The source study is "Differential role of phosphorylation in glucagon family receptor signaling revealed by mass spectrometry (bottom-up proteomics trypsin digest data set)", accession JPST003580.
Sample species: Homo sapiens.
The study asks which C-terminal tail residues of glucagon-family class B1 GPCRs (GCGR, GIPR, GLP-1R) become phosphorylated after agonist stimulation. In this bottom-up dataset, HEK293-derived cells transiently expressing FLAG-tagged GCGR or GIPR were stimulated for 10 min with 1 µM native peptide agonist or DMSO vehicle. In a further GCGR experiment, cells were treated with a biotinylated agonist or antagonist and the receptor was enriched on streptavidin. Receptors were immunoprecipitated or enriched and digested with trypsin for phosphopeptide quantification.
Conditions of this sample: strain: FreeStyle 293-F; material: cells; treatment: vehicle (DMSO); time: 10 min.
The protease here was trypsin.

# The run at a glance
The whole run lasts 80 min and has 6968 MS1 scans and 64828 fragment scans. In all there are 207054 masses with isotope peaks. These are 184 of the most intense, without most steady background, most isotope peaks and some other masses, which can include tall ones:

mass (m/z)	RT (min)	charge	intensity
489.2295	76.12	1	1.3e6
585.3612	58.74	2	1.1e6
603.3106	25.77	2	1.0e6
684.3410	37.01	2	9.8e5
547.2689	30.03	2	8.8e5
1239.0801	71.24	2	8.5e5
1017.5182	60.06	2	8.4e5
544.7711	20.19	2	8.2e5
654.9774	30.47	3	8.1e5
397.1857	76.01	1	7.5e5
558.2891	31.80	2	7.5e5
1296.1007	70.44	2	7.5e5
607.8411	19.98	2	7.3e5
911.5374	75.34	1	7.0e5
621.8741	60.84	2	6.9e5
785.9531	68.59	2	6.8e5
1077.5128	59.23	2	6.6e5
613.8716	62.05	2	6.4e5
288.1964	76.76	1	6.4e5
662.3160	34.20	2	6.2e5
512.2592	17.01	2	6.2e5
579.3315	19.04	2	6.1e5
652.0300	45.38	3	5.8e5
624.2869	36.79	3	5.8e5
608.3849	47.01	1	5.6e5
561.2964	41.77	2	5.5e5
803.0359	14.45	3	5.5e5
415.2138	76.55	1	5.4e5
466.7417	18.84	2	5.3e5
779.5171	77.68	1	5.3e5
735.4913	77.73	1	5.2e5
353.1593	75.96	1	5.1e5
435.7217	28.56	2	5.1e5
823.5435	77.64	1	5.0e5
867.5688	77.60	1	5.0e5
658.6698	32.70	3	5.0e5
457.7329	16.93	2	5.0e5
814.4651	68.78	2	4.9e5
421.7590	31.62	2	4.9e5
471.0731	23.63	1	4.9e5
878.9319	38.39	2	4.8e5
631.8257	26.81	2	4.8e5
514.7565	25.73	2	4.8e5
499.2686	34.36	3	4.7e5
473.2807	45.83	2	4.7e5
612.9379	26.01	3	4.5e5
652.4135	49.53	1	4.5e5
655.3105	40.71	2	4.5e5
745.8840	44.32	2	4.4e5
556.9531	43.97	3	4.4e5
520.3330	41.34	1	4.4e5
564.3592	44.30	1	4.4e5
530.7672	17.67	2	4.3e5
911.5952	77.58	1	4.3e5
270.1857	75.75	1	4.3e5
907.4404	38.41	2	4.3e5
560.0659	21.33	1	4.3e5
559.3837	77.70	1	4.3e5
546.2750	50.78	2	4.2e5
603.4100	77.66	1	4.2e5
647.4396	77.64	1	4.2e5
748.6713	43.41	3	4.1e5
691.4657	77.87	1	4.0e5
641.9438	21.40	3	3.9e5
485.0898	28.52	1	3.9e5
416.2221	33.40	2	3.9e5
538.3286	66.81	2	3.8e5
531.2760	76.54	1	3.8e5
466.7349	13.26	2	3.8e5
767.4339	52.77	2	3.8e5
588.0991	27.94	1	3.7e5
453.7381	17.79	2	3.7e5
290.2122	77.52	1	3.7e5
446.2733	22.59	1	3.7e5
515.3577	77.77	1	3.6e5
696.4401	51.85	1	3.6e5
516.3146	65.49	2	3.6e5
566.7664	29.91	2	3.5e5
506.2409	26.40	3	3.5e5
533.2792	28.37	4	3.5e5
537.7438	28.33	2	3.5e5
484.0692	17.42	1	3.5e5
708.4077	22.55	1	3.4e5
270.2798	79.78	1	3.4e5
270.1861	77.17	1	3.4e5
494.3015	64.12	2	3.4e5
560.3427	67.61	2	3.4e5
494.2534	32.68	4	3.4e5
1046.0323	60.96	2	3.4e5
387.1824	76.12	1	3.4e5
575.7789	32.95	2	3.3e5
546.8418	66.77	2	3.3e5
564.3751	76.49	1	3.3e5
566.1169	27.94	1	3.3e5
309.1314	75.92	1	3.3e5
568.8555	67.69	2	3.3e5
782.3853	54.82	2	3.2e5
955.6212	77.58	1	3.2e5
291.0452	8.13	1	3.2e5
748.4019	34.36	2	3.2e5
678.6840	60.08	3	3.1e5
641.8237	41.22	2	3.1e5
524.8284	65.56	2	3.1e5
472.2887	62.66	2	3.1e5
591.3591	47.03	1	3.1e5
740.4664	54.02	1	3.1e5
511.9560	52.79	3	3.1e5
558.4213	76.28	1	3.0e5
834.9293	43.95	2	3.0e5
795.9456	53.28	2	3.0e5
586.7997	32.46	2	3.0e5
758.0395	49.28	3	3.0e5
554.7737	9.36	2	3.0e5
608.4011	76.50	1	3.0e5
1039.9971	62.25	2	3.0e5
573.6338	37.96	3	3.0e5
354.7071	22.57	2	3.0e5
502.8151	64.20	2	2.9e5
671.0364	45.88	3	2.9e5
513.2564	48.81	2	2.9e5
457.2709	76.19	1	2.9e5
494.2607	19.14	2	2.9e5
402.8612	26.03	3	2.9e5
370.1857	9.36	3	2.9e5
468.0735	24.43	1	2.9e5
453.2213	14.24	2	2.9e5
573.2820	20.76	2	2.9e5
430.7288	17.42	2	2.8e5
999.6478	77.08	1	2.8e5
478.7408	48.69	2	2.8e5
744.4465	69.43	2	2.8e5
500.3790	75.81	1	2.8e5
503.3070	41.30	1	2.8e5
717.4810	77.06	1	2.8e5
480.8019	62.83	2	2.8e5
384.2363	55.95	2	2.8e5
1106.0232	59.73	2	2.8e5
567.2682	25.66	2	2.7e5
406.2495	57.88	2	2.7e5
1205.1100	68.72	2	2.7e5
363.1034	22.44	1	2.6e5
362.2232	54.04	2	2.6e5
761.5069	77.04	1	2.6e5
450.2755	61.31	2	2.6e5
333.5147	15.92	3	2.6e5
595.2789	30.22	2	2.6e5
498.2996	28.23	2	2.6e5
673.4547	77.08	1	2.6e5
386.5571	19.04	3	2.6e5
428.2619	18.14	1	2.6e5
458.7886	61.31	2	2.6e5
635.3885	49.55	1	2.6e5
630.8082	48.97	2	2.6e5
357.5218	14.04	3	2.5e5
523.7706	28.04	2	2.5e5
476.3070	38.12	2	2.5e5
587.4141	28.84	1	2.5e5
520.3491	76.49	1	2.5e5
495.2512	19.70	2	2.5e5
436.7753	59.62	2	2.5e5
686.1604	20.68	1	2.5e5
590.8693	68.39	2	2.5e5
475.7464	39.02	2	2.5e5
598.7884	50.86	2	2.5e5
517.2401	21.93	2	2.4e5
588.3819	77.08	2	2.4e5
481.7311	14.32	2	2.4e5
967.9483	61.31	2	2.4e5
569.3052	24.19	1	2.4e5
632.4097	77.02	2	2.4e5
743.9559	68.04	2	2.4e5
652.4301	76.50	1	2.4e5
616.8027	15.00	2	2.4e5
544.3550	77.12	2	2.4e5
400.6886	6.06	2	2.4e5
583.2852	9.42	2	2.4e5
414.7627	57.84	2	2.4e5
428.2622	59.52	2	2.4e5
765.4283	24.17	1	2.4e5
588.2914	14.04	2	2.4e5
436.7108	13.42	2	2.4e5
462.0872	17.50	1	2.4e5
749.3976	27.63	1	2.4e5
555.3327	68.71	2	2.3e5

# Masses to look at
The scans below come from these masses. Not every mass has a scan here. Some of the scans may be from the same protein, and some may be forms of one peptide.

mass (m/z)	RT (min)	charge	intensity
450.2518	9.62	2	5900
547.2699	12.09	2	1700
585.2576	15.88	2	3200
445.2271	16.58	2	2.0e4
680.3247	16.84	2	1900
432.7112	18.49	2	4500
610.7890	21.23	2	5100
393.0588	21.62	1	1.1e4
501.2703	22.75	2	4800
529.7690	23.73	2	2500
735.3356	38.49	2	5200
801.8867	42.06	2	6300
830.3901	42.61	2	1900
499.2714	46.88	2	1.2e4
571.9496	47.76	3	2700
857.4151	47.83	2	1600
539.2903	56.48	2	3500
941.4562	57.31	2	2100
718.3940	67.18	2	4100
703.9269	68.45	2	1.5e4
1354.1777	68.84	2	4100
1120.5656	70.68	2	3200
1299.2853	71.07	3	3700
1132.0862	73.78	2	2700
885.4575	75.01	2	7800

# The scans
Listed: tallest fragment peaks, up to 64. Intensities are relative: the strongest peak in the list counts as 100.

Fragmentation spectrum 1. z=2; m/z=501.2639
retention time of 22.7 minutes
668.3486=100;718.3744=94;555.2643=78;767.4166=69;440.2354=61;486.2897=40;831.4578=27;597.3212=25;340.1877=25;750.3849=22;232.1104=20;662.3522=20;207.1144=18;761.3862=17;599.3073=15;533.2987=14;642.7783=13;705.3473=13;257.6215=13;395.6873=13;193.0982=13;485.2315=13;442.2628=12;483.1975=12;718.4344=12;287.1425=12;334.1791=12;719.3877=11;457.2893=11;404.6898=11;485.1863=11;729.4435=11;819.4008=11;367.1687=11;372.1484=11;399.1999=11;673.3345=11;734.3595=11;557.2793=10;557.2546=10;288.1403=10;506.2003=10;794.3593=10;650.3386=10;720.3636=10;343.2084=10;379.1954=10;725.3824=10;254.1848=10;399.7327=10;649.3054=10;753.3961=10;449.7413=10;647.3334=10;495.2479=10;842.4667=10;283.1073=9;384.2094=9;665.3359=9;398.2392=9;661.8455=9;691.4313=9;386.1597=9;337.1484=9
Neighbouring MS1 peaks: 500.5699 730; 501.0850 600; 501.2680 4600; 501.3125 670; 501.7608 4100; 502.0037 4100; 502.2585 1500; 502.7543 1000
Shortlist:
- SFVIDHQR - 0.90
Source protein: Serine palmitoyltransferase 1 (SPTLC1, O15269)
Matched peaks: {"440.2354": "y3", "555.2643": "y4", "668.3486": "y5", "767.4166": "y6", "384.2094": "y6++", "334.1791": "b3", "650.3386": "y5-H2O", "750.3849": "y6-NH3", "207.1144": "a2"}

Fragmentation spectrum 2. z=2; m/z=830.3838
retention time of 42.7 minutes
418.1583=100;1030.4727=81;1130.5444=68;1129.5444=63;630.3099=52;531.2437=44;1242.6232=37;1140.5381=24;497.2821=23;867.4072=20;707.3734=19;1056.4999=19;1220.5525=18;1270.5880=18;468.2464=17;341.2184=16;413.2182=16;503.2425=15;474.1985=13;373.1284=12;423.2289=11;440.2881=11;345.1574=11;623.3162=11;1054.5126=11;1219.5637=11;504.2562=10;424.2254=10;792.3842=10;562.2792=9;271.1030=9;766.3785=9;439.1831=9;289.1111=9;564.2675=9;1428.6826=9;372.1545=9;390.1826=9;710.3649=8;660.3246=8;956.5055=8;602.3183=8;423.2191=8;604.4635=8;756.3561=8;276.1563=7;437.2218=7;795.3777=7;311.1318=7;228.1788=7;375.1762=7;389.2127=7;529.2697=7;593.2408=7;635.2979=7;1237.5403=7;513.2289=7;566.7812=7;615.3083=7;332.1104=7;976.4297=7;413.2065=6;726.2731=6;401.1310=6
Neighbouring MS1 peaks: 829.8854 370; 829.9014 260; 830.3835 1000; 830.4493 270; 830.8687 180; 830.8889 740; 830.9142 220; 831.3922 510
Shortlist:
- [Carbamidomethyl]-SSGEIVYC[Carbamidomethyl]GQVFEK - 0.75
- something else - 0.25
Source protein: Large ribosomal subunit protein eL20 (RPL18A, Q02543), if the peptide is right
Matched peaks: {"276.1563": "y2", "423.2191": "y3", "707.3734": "y6", "867.4072": "y7", "1030.4727": "y8", "1129.5444": "y9", "1242.6232": "y10", "1428.6826": "y12", "289.1111": "b3", "418.1583": "b4", "531.2437": "b5", "630.3099": "b6", "1237.5403": "b11", "271.1030": "b3-H2O", "513.2289": "b5-H2O", "1219.5637": "b11-H2O", "602.3183": "a6", "1130.5444": "y9 isotope"}

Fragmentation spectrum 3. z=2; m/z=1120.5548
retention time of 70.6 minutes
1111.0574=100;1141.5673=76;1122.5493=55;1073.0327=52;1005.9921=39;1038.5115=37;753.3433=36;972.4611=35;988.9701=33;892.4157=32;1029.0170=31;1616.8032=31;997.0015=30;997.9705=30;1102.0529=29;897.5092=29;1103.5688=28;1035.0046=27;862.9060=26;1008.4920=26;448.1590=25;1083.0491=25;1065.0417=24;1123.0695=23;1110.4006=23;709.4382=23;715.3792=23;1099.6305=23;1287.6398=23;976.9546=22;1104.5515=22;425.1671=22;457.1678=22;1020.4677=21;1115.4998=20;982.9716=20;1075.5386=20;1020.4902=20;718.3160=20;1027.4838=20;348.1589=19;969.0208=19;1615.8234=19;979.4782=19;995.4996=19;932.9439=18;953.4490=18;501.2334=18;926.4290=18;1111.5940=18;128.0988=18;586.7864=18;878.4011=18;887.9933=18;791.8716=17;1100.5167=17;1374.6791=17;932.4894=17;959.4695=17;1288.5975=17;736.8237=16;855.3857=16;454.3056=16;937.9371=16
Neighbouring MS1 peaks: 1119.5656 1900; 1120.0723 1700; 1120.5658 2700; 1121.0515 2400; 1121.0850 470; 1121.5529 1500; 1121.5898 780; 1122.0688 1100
Shortlist:
- FLADHGAVDTIFSLQGDSSLF - 0.80
- something else - 0.20
Source protein: Integrator complex assembly factor BRAT1 (BRAT1, Q6PJG6), if the peptide is right
Matched peaks: {"753.3433": "y7", "953.4490": "y9", "1100.5167": "y10", "926.4290": "b9", "1027.4838": "b10", "1287.6398": "b12", "1374.6791": "b13", "1615.8234": "b15", "937.9371": "b18++", "1038.5115": "y20-NH3++", "1122.5493": "b11-H2O", "972.4611": "b19-H2O++", "1029.0170": "b20-H2O++"}

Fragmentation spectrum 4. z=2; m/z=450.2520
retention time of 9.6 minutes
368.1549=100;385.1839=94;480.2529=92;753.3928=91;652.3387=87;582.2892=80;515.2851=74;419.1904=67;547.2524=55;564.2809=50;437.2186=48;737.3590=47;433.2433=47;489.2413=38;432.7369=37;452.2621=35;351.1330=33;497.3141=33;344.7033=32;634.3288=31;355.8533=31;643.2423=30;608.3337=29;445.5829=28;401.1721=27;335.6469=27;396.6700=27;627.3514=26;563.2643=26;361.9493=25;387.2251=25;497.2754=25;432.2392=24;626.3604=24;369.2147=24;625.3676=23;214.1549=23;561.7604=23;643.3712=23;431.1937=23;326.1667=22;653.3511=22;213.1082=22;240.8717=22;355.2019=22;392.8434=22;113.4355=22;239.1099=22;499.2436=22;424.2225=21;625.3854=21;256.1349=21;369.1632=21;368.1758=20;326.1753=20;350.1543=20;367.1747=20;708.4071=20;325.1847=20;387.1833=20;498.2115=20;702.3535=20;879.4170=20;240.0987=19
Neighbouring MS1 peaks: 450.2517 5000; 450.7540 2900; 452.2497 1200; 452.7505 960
Shortlist: not identified

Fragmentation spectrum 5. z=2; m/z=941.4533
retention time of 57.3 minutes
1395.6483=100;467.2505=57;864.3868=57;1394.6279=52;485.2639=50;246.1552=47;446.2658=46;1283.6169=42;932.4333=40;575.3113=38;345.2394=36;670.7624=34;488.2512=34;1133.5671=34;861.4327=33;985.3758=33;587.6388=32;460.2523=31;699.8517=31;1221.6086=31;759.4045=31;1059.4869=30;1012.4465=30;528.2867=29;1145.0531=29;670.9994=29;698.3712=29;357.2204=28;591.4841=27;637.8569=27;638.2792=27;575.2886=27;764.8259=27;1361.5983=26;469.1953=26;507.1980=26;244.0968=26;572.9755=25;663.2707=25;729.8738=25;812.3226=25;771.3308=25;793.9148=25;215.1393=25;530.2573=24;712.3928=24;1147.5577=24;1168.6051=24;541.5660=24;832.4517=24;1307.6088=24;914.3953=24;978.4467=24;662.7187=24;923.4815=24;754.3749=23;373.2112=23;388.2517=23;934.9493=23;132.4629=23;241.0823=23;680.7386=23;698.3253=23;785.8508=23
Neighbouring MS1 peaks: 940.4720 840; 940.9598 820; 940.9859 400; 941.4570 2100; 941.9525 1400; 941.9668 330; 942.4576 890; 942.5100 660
Shortlist:
- [Carbamidomethyl]-SPVFSSSDGSLWETVAR - 0.40
- something else - 0.60
Source protein: Integrator complex assembly factor BRAT1 (BRAT1, Q6PJG6), if the peptide is right
Matched peaks: {"246.1552": "y2", "446.2658": "y4", "575.3113": "y5", "1133.5671": "y10", "1394.6279": "y13", "488.2512": "b4", "575.2886": "b5", "864.3868": "b8", "1307.6088": "b12", "932.4333": "precursor-H2O++"}

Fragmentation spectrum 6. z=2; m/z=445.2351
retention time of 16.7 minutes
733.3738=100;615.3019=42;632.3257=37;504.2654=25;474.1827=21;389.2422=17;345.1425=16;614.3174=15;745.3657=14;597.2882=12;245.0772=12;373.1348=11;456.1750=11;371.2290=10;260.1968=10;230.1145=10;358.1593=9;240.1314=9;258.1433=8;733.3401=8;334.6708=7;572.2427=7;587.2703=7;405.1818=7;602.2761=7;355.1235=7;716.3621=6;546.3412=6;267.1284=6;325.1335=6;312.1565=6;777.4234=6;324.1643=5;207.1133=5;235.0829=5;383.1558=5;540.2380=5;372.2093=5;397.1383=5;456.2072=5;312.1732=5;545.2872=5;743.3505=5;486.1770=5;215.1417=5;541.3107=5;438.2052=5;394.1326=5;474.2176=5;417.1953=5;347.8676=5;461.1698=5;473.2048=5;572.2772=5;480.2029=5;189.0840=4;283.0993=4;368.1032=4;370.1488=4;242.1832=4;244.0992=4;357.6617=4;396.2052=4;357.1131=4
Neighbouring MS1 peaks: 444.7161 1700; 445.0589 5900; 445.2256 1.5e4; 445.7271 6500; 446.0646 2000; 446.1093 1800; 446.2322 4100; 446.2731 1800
Shortlist:
- [Carbamidomethyl]-VTQDELK - 0.85
- something else - 0.15
Source protein: Nucleolin (NCL, P19338)
Matched peaks: {"260.1968": "y2", "389.2422": "y3", "504.2654": "y4", "632.3257": "y5", "733.3738": "y6", "258.1433": "b2", "743.3505": "b6", "371.2290": "y3-H2O", "372.2093": "y3-NH3", "614.3174": "y5-H2O", "615.3019": "y5-NH3", "240.1314": "b2-H2O", "230.1145": "int(TQ)", "245.0772": "int(DE)", "345.1425": "int(TQD)", "355.1235": "int(QDE-H2O)", "358.1593": "int(DEL)", "373.1348": "int(QDE)", "474.1827": "int(TQDE)"}

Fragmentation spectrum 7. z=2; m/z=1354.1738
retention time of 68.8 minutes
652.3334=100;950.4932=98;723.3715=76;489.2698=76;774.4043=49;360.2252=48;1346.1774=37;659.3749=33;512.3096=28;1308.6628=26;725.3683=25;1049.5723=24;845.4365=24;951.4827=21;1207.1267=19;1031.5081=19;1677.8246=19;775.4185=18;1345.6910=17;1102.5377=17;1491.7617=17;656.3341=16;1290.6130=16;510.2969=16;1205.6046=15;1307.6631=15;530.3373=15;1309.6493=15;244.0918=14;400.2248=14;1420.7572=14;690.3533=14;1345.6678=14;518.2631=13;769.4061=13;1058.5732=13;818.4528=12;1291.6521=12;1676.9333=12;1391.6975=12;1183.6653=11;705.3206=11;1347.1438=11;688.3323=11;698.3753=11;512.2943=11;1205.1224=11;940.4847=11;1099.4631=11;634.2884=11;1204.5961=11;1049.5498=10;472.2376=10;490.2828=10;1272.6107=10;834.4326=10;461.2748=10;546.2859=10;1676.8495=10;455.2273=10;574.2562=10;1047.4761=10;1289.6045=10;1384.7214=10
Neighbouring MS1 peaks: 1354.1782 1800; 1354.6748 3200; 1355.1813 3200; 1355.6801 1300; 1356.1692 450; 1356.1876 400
Shortlist:
- VAEVLFDAADANAIEEVNLAYENVK - 0.99
Source protein: Cytoplasmic dynein 1 heavy chain 1 (DYNC1H1, Q14204)
Matched peaks: {"360.2252": "y3", "489.2698": "y4", "652.3334": "y5", "723.3715": "y6", "950.4932": "y8", "1049.5723": "y9", "1307.6631": "y11", "1420.7572": "y12", "1491.7617": "y13", "1676.8495": "y15", "1204.5961": "y22++", "512.3096": "b5", "659.3749": "b6", "774.4043": "b7", "845.4365": "b8", "1031.5081": "b10", "1102.5377": "b11", "472.2376": "y4-NH3", "818.4528": "y7-H2O", "1290.6130": "y11-NH3", "1345.6678": "precursor-NH3++", "244.0918": "int(EN)", "1346.1774": "precursor-NH3++ isotope"}

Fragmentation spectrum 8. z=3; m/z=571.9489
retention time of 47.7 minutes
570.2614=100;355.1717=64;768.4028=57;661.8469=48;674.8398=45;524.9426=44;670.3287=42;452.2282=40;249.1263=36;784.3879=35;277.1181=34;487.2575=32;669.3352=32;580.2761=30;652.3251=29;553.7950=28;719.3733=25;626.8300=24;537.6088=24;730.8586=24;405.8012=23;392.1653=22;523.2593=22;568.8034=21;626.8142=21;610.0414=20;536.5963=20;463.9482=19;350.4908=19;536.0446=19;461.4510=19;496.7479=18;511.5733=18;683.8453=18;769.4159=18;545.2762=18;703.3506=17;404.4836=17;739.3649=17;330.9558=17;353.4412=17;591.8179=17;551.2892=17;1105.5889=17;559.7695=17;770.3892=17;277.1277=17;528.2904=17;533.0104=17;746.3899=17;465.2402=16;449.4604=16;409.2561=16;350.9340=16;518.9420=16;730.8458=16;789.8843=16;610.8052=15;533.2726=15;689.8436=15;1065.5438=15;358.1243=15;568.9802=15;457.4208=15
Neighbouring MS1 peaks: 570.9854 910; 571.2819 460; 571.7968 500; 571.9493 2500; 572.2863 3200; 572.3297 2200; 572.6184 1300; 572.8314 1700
Shortlist:
- FENAFLSHVVSQHQA - 0.99
Source protein: ATP synthase F(1) complex subunit alpha, mitochondrial (ATP5F1A, P25705)
Matched peaks: {"355.1717": "y3", "570.2614": "y5", "669.3352": "y6", "768.4028": "y7", "496.7479": "y9++", "1105.5889": "y10", "626.8300": "y11++", "719.3733": "y13++", "277.1181": "b2", "523.2593": "b9++", "249.1263": "a2", "452.2282": "int(VSQH)"}

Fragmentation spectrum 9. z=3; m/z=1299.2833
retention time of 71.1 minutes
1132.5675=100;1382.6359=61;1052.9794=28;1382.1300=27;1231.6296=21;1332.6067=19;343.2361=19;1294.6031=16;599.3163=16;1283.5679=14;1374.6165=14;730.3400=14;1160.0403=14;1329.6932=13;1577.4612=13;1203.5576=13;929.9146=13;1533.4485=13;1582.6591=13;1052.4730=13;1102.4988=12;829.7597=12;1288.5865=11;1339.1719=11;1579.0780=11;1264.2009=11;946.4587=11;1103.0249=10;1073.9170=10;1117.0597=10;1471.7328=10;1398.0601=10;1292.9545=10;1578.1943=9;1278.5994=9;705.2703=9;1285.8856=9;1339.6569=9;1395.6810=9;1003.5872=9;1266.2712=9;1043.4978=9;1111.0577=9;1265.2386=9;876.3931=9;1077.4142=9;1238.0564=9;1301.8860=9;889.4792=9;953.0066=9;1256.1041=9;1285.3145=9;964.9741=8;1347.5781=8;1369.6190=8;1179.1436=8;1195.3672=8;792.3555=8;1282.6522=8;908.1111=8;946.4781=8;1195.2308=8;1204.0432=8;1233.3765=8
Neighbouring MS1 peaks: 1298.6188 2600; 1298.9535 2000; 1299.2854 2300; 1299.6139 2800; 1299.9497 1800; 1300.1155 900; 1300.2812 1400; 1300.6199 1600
Shortlist:
- ALEWVGHTIC[Carbamidomethyl]N[Deamidated]DFQDAFVVDSC[Carbamidomethyl]VVPEGDFPFPVK - 0.40
- ALEWVGHTIC[Carbamidomethyl]NDFQDAFVVDSC[Carbamidomethyl]VVPEGDFPFPVK with an M+1 precursor - 0.20
- ALEWVGHTIC[Carbamidomethyl]NDFQ[Deamidated]DAFVVDSC[Carbamidomethyl]VVPEGDFPFPVK - 0.10
- something else - 0.30
Source protein: Fanconi anemia group D2 protein (FANCD2, Q9BXW9), if the peptide is right
Matched peaks for the first candidate: {"343.2361": "y3", "1132.5675": "y10", "1231.6296": "y11", "599.3163": "b5", "929.9146": "b16++", "1052.9794": "b18++", "1102.4988": "b19++", "1160.0403": "b20++", "1203.5576": "b21++", "1283.5679": "b22++", "1382.6359": "b24++"}

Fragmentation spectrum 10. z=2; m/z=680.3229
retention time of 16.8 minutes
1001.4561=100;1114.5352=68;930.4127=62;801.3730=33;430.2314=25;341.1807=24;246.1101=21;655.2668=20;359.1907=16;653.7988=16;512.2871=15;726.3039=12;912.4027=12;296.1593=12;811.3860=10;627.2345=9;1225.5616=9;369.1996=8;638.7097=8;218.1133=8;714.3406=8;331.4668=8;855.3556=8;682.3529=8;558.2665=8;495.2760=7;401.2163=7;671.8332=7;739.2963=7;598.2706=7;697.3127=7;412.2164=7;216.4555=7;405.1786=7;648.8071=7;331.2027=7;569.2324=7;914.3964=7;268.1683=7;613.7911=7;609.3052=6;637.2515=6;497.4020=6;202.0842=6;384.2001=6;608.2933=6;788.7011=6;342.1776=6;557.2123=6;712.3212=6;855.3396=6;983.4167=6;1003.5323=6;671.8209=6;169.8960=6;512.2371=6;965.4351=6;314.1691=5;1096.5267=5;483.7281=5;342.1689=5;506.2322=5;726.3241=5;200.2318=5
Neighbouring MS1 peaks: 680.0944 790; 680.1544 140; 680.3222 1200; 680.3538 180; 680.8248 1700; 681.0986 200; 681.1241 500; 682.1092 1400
Shortlist:
- [Carbamidomethyl]-STLAESSDHVEK - 0.80
- something else - 0.20
Source protein: Integrator complex assembly factor BRAT1 (BRAT1, Q6PJG6), if the peptide is right
Matched peaks: {"512.2871": "y4", "714.3406": "y6", "801.3730": "y7", "930.4127": "y8", "1001.4561": "y9", "1114.5352": "y10", "608.2933": "y11++", "246.1101": "b2", "359.1907": "b3", "430.2314": "b4", "609.3052": "y5-H2O", "697.3127": "y6-NH3", "912.4027": "y8-H2O", "1096.5267": "y10-H2O", "341.1807": "b3-H2O", "412.2164": "b4-H2O", "598.2706": "b11-H2O++", "218.1133": "a2", "331.2027": "a3", "671.8209": "precursor-NH3++", "296.1593": "int(LAE-H2O)", "314.1691": "int(LAE)"}

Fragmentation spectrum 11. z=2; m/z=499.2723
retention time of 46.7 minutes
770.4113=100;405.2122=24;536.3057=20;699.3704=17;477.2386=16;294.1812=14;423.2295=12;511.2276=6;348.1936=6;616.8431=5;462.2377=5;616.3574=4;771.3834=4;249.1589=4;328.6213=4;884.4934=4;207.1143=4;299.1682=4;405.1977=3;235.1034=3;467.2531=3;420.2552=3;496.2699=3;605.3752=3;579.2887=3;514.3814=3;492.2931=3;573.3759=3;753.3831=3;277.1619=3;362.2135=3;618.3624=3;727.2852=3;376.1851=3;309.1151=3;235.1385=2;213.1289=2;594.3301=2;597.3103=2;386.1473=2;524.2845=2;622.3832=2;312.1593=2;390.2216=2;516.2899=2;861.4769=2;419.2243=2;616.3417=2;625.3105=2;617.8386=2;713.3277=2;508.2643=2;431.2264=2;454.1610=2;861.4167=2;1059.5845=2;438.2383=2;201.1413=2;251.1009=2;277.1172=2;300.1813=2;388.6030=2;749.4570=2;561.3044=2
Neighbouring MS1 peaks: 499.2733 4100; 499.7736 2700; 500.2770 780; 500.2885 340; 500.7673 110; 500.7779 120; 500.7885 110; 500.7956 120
Shortlist:
- [Carbamidomethyl]-GIAYIEFK - 0.70
- something else - 0.30
Source protein: Nucleolin (NCL, P19338), if the peptide is right
Matched peaks: {"294.1812": "y2", "423.2295": "y3", "536.3057": "y4", "699.3704": "y5", "770.4113": "y6", "299.1682": "b3", "462.2377": "b4", "405.2122": "y3-H2O", "753.3831": "y6-NH3", "277.1172": "int(EF)", "348.1936": "int(IAY)"}

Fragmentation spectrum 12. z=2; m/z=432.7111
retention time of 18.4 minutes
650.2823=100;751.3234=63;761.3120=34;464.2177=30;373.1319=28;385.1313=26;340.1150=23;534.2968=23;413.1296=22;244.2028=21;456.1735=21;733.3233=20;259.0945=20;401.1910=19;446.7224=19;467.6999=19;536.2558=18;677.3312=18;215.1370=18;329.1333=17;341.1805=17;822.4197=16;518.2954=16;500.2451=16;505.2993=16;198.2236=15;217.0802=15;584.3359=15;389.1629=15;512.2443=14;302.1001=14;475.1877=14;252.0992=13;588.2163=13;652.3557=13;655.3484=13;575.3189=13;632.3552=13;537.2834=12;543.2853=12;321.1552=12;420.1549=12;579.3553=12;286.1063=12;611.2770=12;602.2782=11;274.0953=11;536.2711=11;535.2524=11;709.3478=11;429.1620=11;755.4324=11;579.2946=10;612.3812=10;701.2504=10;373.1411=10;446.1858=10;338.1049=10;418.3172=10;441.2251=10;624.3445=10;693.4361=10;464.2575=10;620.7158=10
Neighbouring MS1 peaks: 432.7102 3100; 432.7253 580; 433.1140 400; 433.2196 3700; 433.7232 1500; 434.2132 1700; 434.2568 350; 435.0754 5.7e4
Shortlist:
- LTDADAMK - 0.99
Source protein: ATP synthase F(1) complex subunit alpha, mitochondrial (ATP5F1A, P25705)
Matched peaks: {"464.2177": "y4", "535.2524": "y5", "650.2823": "y6", "751.3234": "y7", "215.1370": "b2", "733.3233": "y7-H2O", "373.1319": "int(DADA)"}

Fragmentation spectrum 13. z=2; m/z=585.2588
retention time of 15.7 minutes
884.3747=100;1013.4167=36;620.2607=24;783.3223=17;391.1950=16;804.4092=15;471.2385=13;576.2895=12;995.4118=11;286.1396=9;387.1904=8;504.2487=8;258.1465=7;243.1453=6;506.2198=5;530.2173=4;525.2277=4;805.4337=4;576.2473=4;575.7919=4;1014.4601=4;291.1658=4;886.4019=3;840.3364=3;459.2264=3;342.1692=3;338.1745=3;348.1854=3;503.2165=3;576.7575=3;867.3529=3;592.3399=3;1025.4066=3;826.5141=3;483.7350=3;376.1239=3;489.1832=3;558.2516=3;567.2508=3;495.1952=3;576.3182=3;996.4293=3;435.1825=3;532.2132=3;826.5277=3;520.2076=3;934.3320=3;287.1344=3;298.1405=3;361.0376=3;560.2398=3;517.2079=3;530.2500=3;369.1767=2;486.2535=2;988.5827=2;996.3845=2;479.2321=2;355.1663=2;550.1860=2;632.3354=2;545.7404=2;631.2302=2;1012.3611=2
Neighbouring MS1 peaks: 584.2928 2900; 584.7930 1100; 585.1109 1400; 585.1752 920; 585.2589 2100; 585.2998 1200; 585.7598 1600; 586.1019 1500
Shortlist:
- [Carbamidomethyl]-VETYNDESR - 0.80
- something else - 0.20
Source protein: Replication protein A 70 kDa DNA-binding subunit (RPA1, P27694), if the peptide is right
Matched peaks: {"391.1950": "y3", "506.2198": "y4", "620.2607": "y5", "783.3223": "y6", "884.3747": "y7", "1013.4167": "y8", "286.1396": "b2", "387.1904": "b3", "995.4118": "b8", "867.3529": "y7-NH3", "996.3845": "y8-NH3", "369.1767": "b3-H2O", "258.1465": "a2", "576.2473": "precursor-H2O++"}

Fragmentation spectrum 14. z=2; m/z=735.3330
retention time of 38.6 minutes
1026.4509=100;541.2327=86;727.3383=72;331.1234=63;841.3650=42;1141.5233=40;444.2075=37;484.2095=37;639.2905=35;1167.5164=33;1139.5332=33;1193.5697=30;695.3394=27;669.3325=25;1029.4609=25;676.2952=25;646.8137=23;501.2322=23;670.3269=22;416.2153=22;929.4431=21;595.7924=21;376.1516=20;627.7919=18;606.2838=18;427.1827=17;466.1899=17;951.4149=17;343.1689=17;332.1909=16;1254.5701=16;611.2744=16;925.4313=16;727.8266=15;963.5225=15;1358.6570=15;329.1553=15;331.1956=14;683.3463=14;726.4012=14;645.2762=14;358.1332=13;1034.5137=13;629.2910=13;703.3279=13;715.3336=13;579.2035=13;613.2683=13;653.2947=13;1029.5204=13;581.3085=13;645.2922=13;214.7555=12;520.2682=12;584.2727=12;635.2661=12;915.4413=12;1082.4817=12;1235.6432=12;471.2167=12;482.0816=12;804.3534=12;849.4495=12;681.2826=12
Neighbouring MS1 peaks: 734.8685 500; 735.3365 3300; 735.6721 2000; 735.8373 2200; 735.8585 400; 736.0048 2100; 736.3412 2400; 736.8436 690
Shortlist:
- SENLGQGDKPDYF - 0.99
Source protein: Replication protein A 70 kDa DNA-binding subunit (RPA1, P27694)
Matched peaks: {"329.1553": "y2", "541.2327": "y4", "669.3325": "y5", "841.3650": "y7", "1026.4509": "y9", "1139.5332": "y10", "331.1234": "b3", "444.2075": "b4", "501.2322": "b5", "629.2910": "b6", "929.4431": "b9", "1141.5233": "b11", "951.4149": "y8-H2O", "427.1827": "b4-NH3", "484.2095": "b5-NH3", "611.2744": "b6-H2O", "416.2153": "a4", "376.1516": "int(PDY)"}

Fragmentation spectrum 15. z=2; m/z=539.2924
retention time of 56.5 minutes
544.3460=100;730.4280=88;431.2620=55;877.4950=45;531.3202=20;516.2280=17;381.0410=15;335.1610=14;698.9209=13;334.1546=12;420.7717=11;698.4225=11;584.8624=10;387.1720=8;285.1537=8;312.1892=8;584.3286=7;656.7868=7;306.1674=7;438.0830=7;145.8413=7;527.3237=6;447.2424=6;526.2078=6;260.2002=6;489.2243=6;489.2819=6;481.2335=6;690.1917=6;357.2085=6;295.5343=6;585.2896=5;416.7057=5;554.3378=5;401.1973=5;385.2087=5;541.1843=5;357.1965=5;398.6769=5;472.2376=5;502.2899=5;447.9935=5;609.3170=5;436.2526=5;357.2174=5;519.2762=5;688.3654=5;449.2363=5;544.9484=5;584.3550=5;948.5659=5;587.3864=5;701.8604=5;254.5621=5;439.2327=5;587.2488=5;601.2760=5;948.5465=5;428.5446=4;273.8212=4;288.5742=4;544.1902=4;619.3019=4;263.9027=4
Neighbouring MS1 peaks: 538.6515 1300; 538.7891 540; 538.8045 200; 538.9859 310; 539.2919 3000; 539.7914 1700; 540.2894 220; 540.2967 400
Shortlist:
- EAFWLGNLK - 0.99
Source protein: Fanconi anemia group D2 protein (FANCD2, Q9BXW9)
Matched peaks: {"260.2002": "y2", "431.2620": "y4", "544.3460": "y5", "730.4280": "y6", "877.4950": "y7", "357.2174": "y3-NH3", "527.3237": "y5-NH3", "357.2085": "y6-NH3++", "516.2280": "b4-H2O", "334.1546": "int(FW)", "447.2424": "int(FWL)"}

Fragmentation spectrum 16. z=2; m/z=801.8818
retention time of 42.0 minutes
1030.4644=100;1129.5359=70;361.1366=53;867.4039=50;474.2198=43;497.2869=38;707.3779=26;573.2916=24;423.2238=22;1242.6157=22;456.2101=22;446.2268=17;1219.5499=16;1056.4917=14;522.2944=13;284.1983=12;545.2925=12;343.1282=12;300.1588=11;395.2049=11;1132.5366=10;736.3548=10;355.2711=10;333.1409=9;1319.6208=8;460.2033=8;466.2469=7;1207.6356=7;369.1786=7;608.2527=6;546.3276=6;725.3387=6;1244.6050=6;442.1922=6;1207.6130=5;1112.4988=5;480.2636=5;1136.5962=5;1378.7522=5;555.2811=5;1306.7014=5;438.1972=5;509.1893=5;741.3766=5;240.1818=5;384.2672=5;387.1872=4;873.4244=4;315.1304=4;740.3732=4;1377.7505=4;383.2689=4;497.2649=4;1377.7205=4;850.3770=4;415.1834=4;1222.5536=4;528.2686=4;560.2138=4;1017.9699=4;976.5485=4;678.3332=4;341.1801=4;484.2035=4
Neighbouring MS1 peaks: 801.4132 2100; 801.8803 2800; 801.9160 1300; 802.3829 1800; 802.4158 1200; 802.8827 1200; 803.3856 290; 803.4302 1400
Shortlist:
- SSGEIVYC[Carbamidomethyl]GQVFEK - 0.99
Source protein: Large ribosomal subunit protein eL20 (RPL18A, Q02543)
Matched peaks: {"423.2238": "y3", "522.2944": "y4", "707.3779": "y6", "867.4039": "y7", "1030.4644": "y8", "1129.5359": "y9", "1242.6157": "y10", "361.1366": "b4", "474.2198": "b5", "573.2916": "b6", "736.3548": "b7", "850.3770": "y7-NH3", "1112.4988": "y9-NH3", "343.1282": "b4-H2O", "456.2101": "b5-H2O", "555.2811": "b6-H2O", "333.1409": "a4", "446.2268": "a5", "545.2925": "a6", "387.1872": "int(SGEI)"}
Likely also present: VALVYGQMNEPPGAR/2 at m/z 801.41, with b3 284.1983, b4 383.2689, y5 497.2869, b5 546.3276, y7 740.3732, y10 1056.4917, y11 1219.5499

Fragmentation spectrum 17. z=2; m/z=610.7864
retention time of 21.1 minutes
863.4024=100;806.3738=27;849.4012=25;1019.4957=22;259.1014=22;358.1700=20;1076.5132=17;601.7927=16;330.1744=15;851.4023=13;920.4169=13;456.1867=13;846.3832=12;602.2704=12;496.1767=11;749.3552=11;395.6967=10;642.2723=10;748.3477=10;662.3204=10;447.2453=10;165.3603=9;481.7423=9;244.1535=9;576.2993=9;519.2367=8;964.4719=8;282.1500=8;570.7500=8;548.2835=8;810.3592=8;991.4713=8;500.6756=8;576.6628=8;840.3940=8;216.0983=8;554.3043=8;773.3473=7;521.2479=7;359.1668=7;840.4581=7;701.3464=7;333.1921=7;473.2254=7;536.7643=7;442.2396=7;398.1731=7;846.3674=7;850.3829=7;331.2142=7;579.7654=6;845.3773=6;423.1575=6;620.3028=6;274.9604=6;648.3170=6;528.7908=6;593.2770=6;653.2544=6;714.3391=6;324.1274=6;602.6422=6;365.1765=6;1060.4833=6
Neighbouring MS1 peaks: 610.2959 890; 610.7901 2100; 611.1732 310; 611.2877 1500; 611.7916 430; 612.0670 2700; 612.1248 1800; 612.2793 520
Shortlist:
- [Carbamidomethyl]-SGGVGGSNTNWK - 0.90
Source protein: Replication protein A 70 kDa DNA-binding subunit (RPA1, P27694)
Matched peaks: {"333.1921": "y2", "548.2835": "y4", "662.3204": "y5", "749.3552": "y6", "806.3738": "y7", "863.4024": "y8", "481.7423": "y9++", "1019.4957": "y10", "1076.5132": "y11", "259.1014": "b3", "358.1700": "b4", "845.3773": "y8-H2O", "846.3674": "y8-NH3", "473.2254": "y9-NH3++", "330.1744": "a4", "601.7927": "precursor-H2O++", "602.2704": "precursor-NH3++", "216.0983": "int(NT)"}

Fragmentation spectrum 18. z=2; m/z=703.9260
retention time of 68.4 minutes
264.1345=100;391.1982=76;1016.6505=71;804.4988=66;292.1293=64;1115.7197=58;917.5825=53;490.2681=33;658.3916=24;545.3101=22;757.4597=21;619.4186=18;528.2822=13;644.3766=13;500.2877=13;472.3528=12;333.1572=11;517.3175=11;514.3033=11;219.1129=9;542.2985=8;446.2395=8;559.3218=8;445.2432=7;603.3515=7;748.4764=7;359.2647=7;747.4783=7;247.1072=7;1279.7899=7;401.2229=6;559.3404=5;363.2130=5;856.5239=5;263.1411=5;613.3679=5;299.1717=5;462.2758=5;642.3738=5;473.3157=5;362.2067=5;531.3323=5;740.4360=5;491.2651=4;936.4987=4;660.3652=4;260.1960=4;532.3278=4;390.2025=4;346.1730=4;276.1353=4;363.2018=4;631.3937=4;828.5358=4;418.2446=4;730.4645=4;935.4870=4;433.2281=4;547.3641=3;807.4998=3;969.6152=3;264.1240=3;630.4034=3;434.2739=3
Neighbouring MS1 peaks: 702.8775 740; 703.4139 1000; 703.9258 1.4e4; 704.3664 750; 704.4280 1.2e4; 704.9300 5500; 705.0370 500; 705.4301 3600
Shortlist:
- [Carbamidomethyl]-AYVVLGQFLVLK - 0.70
- something else - 0.30
Source protein: Barrier-to-autointegration factor (BANF1, O75531), if the peptide is right
Matched peaks: {"260.1960": "y2", "359.2647": "y3", "472.3528": "y4", "619.4186": "y5", "747.4783": "y6", "804.4988": "y7", "917.5825": "y8", "1016.6505": "y9", "1115.7197": "y10", "292.1293": "b2", "391.1982": "b3", "490.2681": "b4", "603.3515": "b5", "660.3652": "b6", "264.1345": "a2", "363.2018": "a3", "263.1411": "int(YV)", "276.1353": "int(QF)", "299.1717": "int(LGQ)", "333.1572": "int(GQF)", "362.2067": "int(YVV)", "446.2395": "int(LGQF)", "473.3157": "int(FLVL)"}

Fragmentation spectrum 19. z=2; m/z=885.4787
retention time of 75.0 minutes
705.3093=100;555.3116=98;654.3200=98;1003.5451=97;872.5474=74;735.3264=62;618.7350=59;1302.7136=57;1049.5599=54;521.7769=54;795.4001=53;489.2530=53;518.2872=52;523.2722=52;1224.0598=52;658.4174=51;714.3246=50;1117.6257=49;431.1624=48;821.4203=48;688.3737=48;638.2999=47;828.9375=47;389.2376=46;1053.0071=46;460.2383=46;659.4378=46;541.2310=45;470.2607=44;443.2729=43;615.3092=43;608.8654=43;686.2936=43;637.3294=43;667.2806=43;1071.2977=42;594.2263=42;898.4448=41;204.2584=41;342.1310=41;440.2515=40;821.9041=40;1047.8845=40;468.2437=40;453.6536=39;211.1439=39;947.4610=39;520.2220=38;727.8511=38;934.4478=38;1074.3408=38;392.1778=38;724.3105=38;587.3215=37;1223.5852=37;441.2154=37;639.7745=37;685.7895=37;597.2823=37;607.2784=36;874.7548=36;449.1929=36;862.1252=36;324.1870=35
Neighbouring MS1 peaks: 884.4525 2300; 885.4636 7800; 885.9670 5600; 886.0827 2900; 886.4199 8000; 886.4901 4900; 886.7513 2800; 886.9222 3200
Shortlist:
- LPEQWLWSVLEEIK - 0.99
Source protein: tRNA (32-2'-O)-methyltransferase regulator THADA (THADA, Q6YHU6)
Matched peaks: {"389.2376": "y3", "518.2872": "y4", "1003.5451": "y8", "1302.7136": "y10", "828.9375": "y13++", "211.1439": "b2", "468.2437": "b4", "654.3200": "b5", "440.2515": "a4"}

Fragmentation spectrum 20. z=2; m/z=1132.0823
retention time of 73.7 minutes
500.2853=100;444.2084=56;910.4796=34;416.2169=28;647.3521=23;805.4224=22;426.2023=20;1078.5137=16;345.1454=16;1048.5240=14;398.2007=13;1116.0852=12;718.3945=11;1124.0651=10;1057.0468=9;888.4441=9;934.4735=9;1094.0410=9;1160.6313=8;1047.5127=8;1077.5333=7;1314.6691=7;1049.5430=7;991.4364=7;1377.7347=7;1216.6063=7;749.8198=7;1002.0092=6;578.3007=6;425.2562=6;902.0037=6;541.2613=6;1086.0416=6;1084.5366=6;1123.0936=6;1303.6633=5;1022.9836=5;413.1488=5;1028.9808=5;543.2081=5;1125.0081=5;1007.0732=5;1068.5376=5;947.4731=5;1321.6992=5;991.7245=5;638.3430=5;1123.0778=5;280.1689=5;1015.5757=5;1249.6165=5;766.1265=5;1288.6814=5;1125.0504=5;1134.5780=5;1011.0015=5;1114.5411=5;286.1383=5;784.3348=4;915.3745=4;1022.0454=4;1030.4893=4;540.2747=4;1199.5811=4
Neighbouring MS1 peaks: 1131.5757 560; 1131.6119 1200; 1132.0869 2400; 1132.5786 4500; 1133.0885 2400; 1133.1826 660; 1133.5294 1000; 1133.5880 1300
Shortlist:
- ETNVPISFSQLLESAFPEVR - 0.99
Source protein: tRNA (32-2'-O)-methyltransferase regulator THADA (THADA, Q6YHU6)
Matched peaks: {"500.2853": "y4", "647.3521": "y5", "718.3945": "y6", "805.4224": "y7", "934.4735": "y8", "1160.6313": "y10", "1288.6814": "y11", "910.4796": "y16++", "345.1454": "b3", "444.2084": "b4", "541.2613": "b5", "888.4441": "b8", "1216.6063": "b11", "426.2023": "b4-H2O", "1199.5811": "b11-NH3", "416.2169": "a4", "1123.0778": "precursor-H2O++"}

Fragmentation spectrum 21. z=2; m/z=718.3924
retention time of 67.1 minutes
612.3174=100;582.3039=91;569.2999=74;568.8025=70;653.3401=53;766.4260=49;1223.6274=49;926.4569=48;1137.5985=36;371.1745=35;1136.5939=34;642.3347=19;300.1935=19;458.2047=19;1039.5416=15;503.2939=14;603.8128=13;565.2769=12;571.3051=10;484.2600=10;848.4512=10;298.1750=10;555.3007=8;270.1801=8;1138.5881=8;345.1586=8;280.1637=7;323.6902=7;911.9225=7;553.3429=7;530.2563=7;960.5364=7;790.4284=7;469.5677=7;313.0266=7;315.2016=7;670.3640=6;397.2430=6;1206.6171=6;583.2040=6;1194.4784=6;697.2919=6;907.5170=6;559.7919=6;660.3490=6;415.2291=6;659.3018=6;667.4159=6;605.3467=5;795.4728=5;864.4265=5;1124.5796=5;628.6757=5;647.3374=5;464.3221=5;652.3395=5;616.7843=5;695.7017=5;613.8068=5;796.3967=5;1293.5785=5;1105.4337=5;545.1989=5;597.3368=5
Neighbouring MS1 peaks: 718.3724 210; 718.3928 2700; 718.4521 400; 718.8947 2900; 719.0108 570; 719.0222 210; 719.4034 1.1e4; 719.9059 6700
Shortlist:
- LVSPLC[Carbamidomethyl]LAPYFR - 0.99
Source protein: Fanconi anemia group D2 protein (FANCD2, Q9BXW9)
Matched peaks: {"582.3039": "y4", "653.3401": "y5", "766.4260": "y6", "926.4569": "y7", "1039.5416": "y8", "1136.5939": "y9", "568.8025": "y9++", "1223.6274": "y10", "612.3174": "y10++", "300.1935": "b3", "397.2430": "b4", "670.3640": "b6", "565.2769": "y4-NH3", "280.1637": "int(SPL-H2O)", "298.1750": "int(SPL)", "345.1586": "int(C[Carbamidomethyl]LA)", "371.1745": "int(PLC[Carbamidomethyl])", "458.2047": "int(SPLC[Carbamidomethyl])", "484.2600": "int(PLC[Carbamidomethyl]L)", "555.3007": "int(PLC[Carbamidomethyl]LA)", "569.2999": "y9++ isotope", "1137.5985": "y9 isotope"}

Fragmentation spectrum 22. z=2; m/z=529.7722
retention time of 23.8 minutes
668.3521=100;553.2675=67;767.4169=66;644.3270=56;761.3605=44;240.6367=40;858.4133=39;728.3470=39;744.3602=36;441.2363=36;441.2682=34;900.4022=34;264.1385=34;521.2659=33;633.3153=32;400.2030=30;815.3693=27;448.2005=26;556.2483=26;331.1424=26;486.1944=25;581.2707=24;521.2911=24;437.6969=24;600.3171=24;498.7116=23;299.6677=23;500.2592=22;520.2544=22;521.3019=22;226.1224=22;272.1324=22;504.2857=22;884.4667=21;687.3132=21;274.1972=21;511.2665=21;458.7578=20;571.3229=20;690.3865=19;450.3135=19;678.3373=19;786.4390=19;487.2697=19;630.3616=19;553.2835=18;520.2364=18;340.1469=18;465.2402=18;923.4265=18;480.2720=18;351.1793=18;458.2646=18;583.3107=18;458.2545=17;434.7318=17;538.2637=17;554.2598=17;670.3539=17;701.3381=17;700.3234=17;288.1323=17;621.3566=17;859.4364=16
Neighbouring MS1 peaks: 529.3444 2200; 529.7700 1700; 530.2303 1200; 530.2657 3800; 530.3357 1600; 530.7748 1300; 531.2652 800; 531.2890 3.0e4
Shortlist: unknown

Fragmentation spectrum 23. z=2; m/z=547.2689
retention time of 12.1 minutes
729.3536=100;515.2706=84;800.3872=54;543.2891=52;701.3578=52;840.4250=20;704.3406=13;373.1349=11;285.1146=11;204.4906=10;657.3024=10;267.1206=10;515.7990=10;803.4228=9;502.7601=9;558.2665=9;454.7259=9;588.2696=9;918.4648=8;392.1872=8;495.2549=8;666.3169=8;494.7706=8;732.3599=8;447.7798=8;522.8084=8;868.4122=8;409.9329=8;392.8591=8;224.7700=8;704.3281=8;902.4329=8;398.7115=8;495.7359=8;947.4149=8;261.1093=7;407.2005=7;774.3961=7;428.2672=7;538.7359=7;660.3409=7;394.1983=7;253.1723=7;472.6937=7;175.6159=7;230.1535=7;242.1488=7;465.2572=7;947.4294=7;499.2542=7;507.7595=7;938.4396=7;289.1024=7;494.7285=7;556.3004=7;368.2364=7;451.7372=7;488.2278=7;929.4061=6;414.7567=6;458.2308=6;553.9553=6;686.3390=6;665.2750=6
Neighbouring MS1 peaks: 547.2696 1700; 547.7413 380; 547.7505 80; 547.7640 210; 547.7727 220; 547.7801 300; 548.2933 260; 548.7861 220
Shortlist:
- [Carbamidomethyl]-RLTDADAM[Oxidation]K - 0.40
- something else - 0.60
Source protein: ATP synthase F(1) complex subunit alpha, mitochondrial (ATP5F1A, P25705), if the peptide is right
Matched peaks: {"428.2672": "b3", "543.2891": "b4", "729.3536": "b6", "800.3872": "b7", "947.4294": "b8", "267.1206": "y5-H2O++", "392.1872": "b7-NH3++", "929.4061": "b8-H2O", "701.3578": "a6", "515.2706": "precursor-CH4SO++", "373.1349": "int(DADA)"}

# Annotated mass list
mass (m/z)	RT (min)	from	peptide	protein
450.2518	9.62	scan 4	not assigned	-
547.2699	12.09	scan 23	[Carbamidomethyl]-RLTDADAM[Oxidation]K (only a guess)	ATP5F1A, if the peptide is right
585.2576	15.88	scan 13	[Carbamidomethyl]-VETYNDESR (uncertain)	RPA1, if the peptide is right
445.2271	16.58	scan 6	[Carbamidomethyl]-VTQDELK	NCL
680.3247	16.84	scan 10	[Carbamidomethyl]-STLAESSDHVEK (uncertain)	BRAT1, if the peptide is right
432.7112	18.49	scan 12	LTDADAMK	ATP5F1A
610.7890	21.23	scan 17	[Carbamidomethyl]-SGGVGGSNTNWK	RPA1
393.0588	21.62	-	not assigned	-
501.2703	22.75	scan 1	SFVIDHQR	SPTLC1
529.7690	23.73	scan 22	not assigned	-
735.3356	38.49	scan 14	SENLGQGDKPDYF	RPA1
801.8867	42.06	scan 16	SSGEIVYC[Carbamidomethyl]GQVFEK	RPL18A
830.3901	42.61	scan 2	[Carbamidomethyl]-SSGEIVYC[Carbamidomethyl]GQVFEK (uncertain)	RPL18A, if the peptide is right
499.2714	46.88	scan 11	[Carbamidomethyl]-GIAYIEFK (uncertain)	NCL, if the peptide is right
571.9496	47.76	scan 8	FENAFLSHVVSQHQA	ATP5F1A
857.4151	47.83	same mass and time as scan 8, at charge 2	FENAFLSHVVSQHQA	ATP5F1A
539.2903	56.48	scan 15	EAFWLGNLK	FANCD2
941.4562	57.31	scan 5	[Carbamidomethyl]-SPVFSSSDGSLWETVAR (only a guess)	BRAT1, if the peptide is right
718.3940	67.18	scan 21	LVSPLC[Carbamidomethyl]LAPYFR	FANCD2
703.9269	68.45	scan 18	[Carbamidomethyl]-AYVVLGQFLVLK (uncertain)	BANF1, if the peptide is right
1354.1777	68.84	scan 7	VAEVLFDAADANAIEEVNLAYENVK	DYNC1H1
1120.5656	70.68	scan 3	FLADHGAVDTIFSLQGDSSLF (uncertain)	BRAT1, if the peptide is right
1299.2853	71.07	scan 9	ALEWVGHTIC[Carbamidomethyl]N[Deamidated]DFQDAFVVDSC[Carbamidomethyl]VVPEGDFPFPVK (only a guess)	FANCD2, if the peptide is right
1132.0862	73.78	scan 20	ETNVPISFSQLLESAFPEVR	THADA
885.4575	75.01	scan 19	LPEQWLWSVLEEIK	THADA

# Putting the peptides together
- Scans 8 and 12: 2 peptides of ATP synthase F(1) complex subunit alpha, mitochondrial (ATP5F1A, P25705). These scans cover residues 263-270 and 507-521 of its 553 residues. Scan 23 may belong here too.
- Scans 14 and 17: 2 peptides of Replication protein A 70 kDa DNA-binding subunit (RPA1, P27694). These scans cover residues 432-443 and 450-462 of its 616 residues. Scan 13 may belong here too.
- Scans 15 and 21: 2 peptides of Fanconi anemia group D2 protein (FANCD2, Q9BXW9). These scans cover residues 724-735 and 1382-1390 of its 1451 residues. Scan 9 may belong here too.
- Scans 19 and 20: 2 peptides of tRNA (32-2'-O)-methyltransferase regulator THADA (THADA, Q6YHU6). These scans cover residues 1134-1147 and 1538-1557 of its 1953 residues.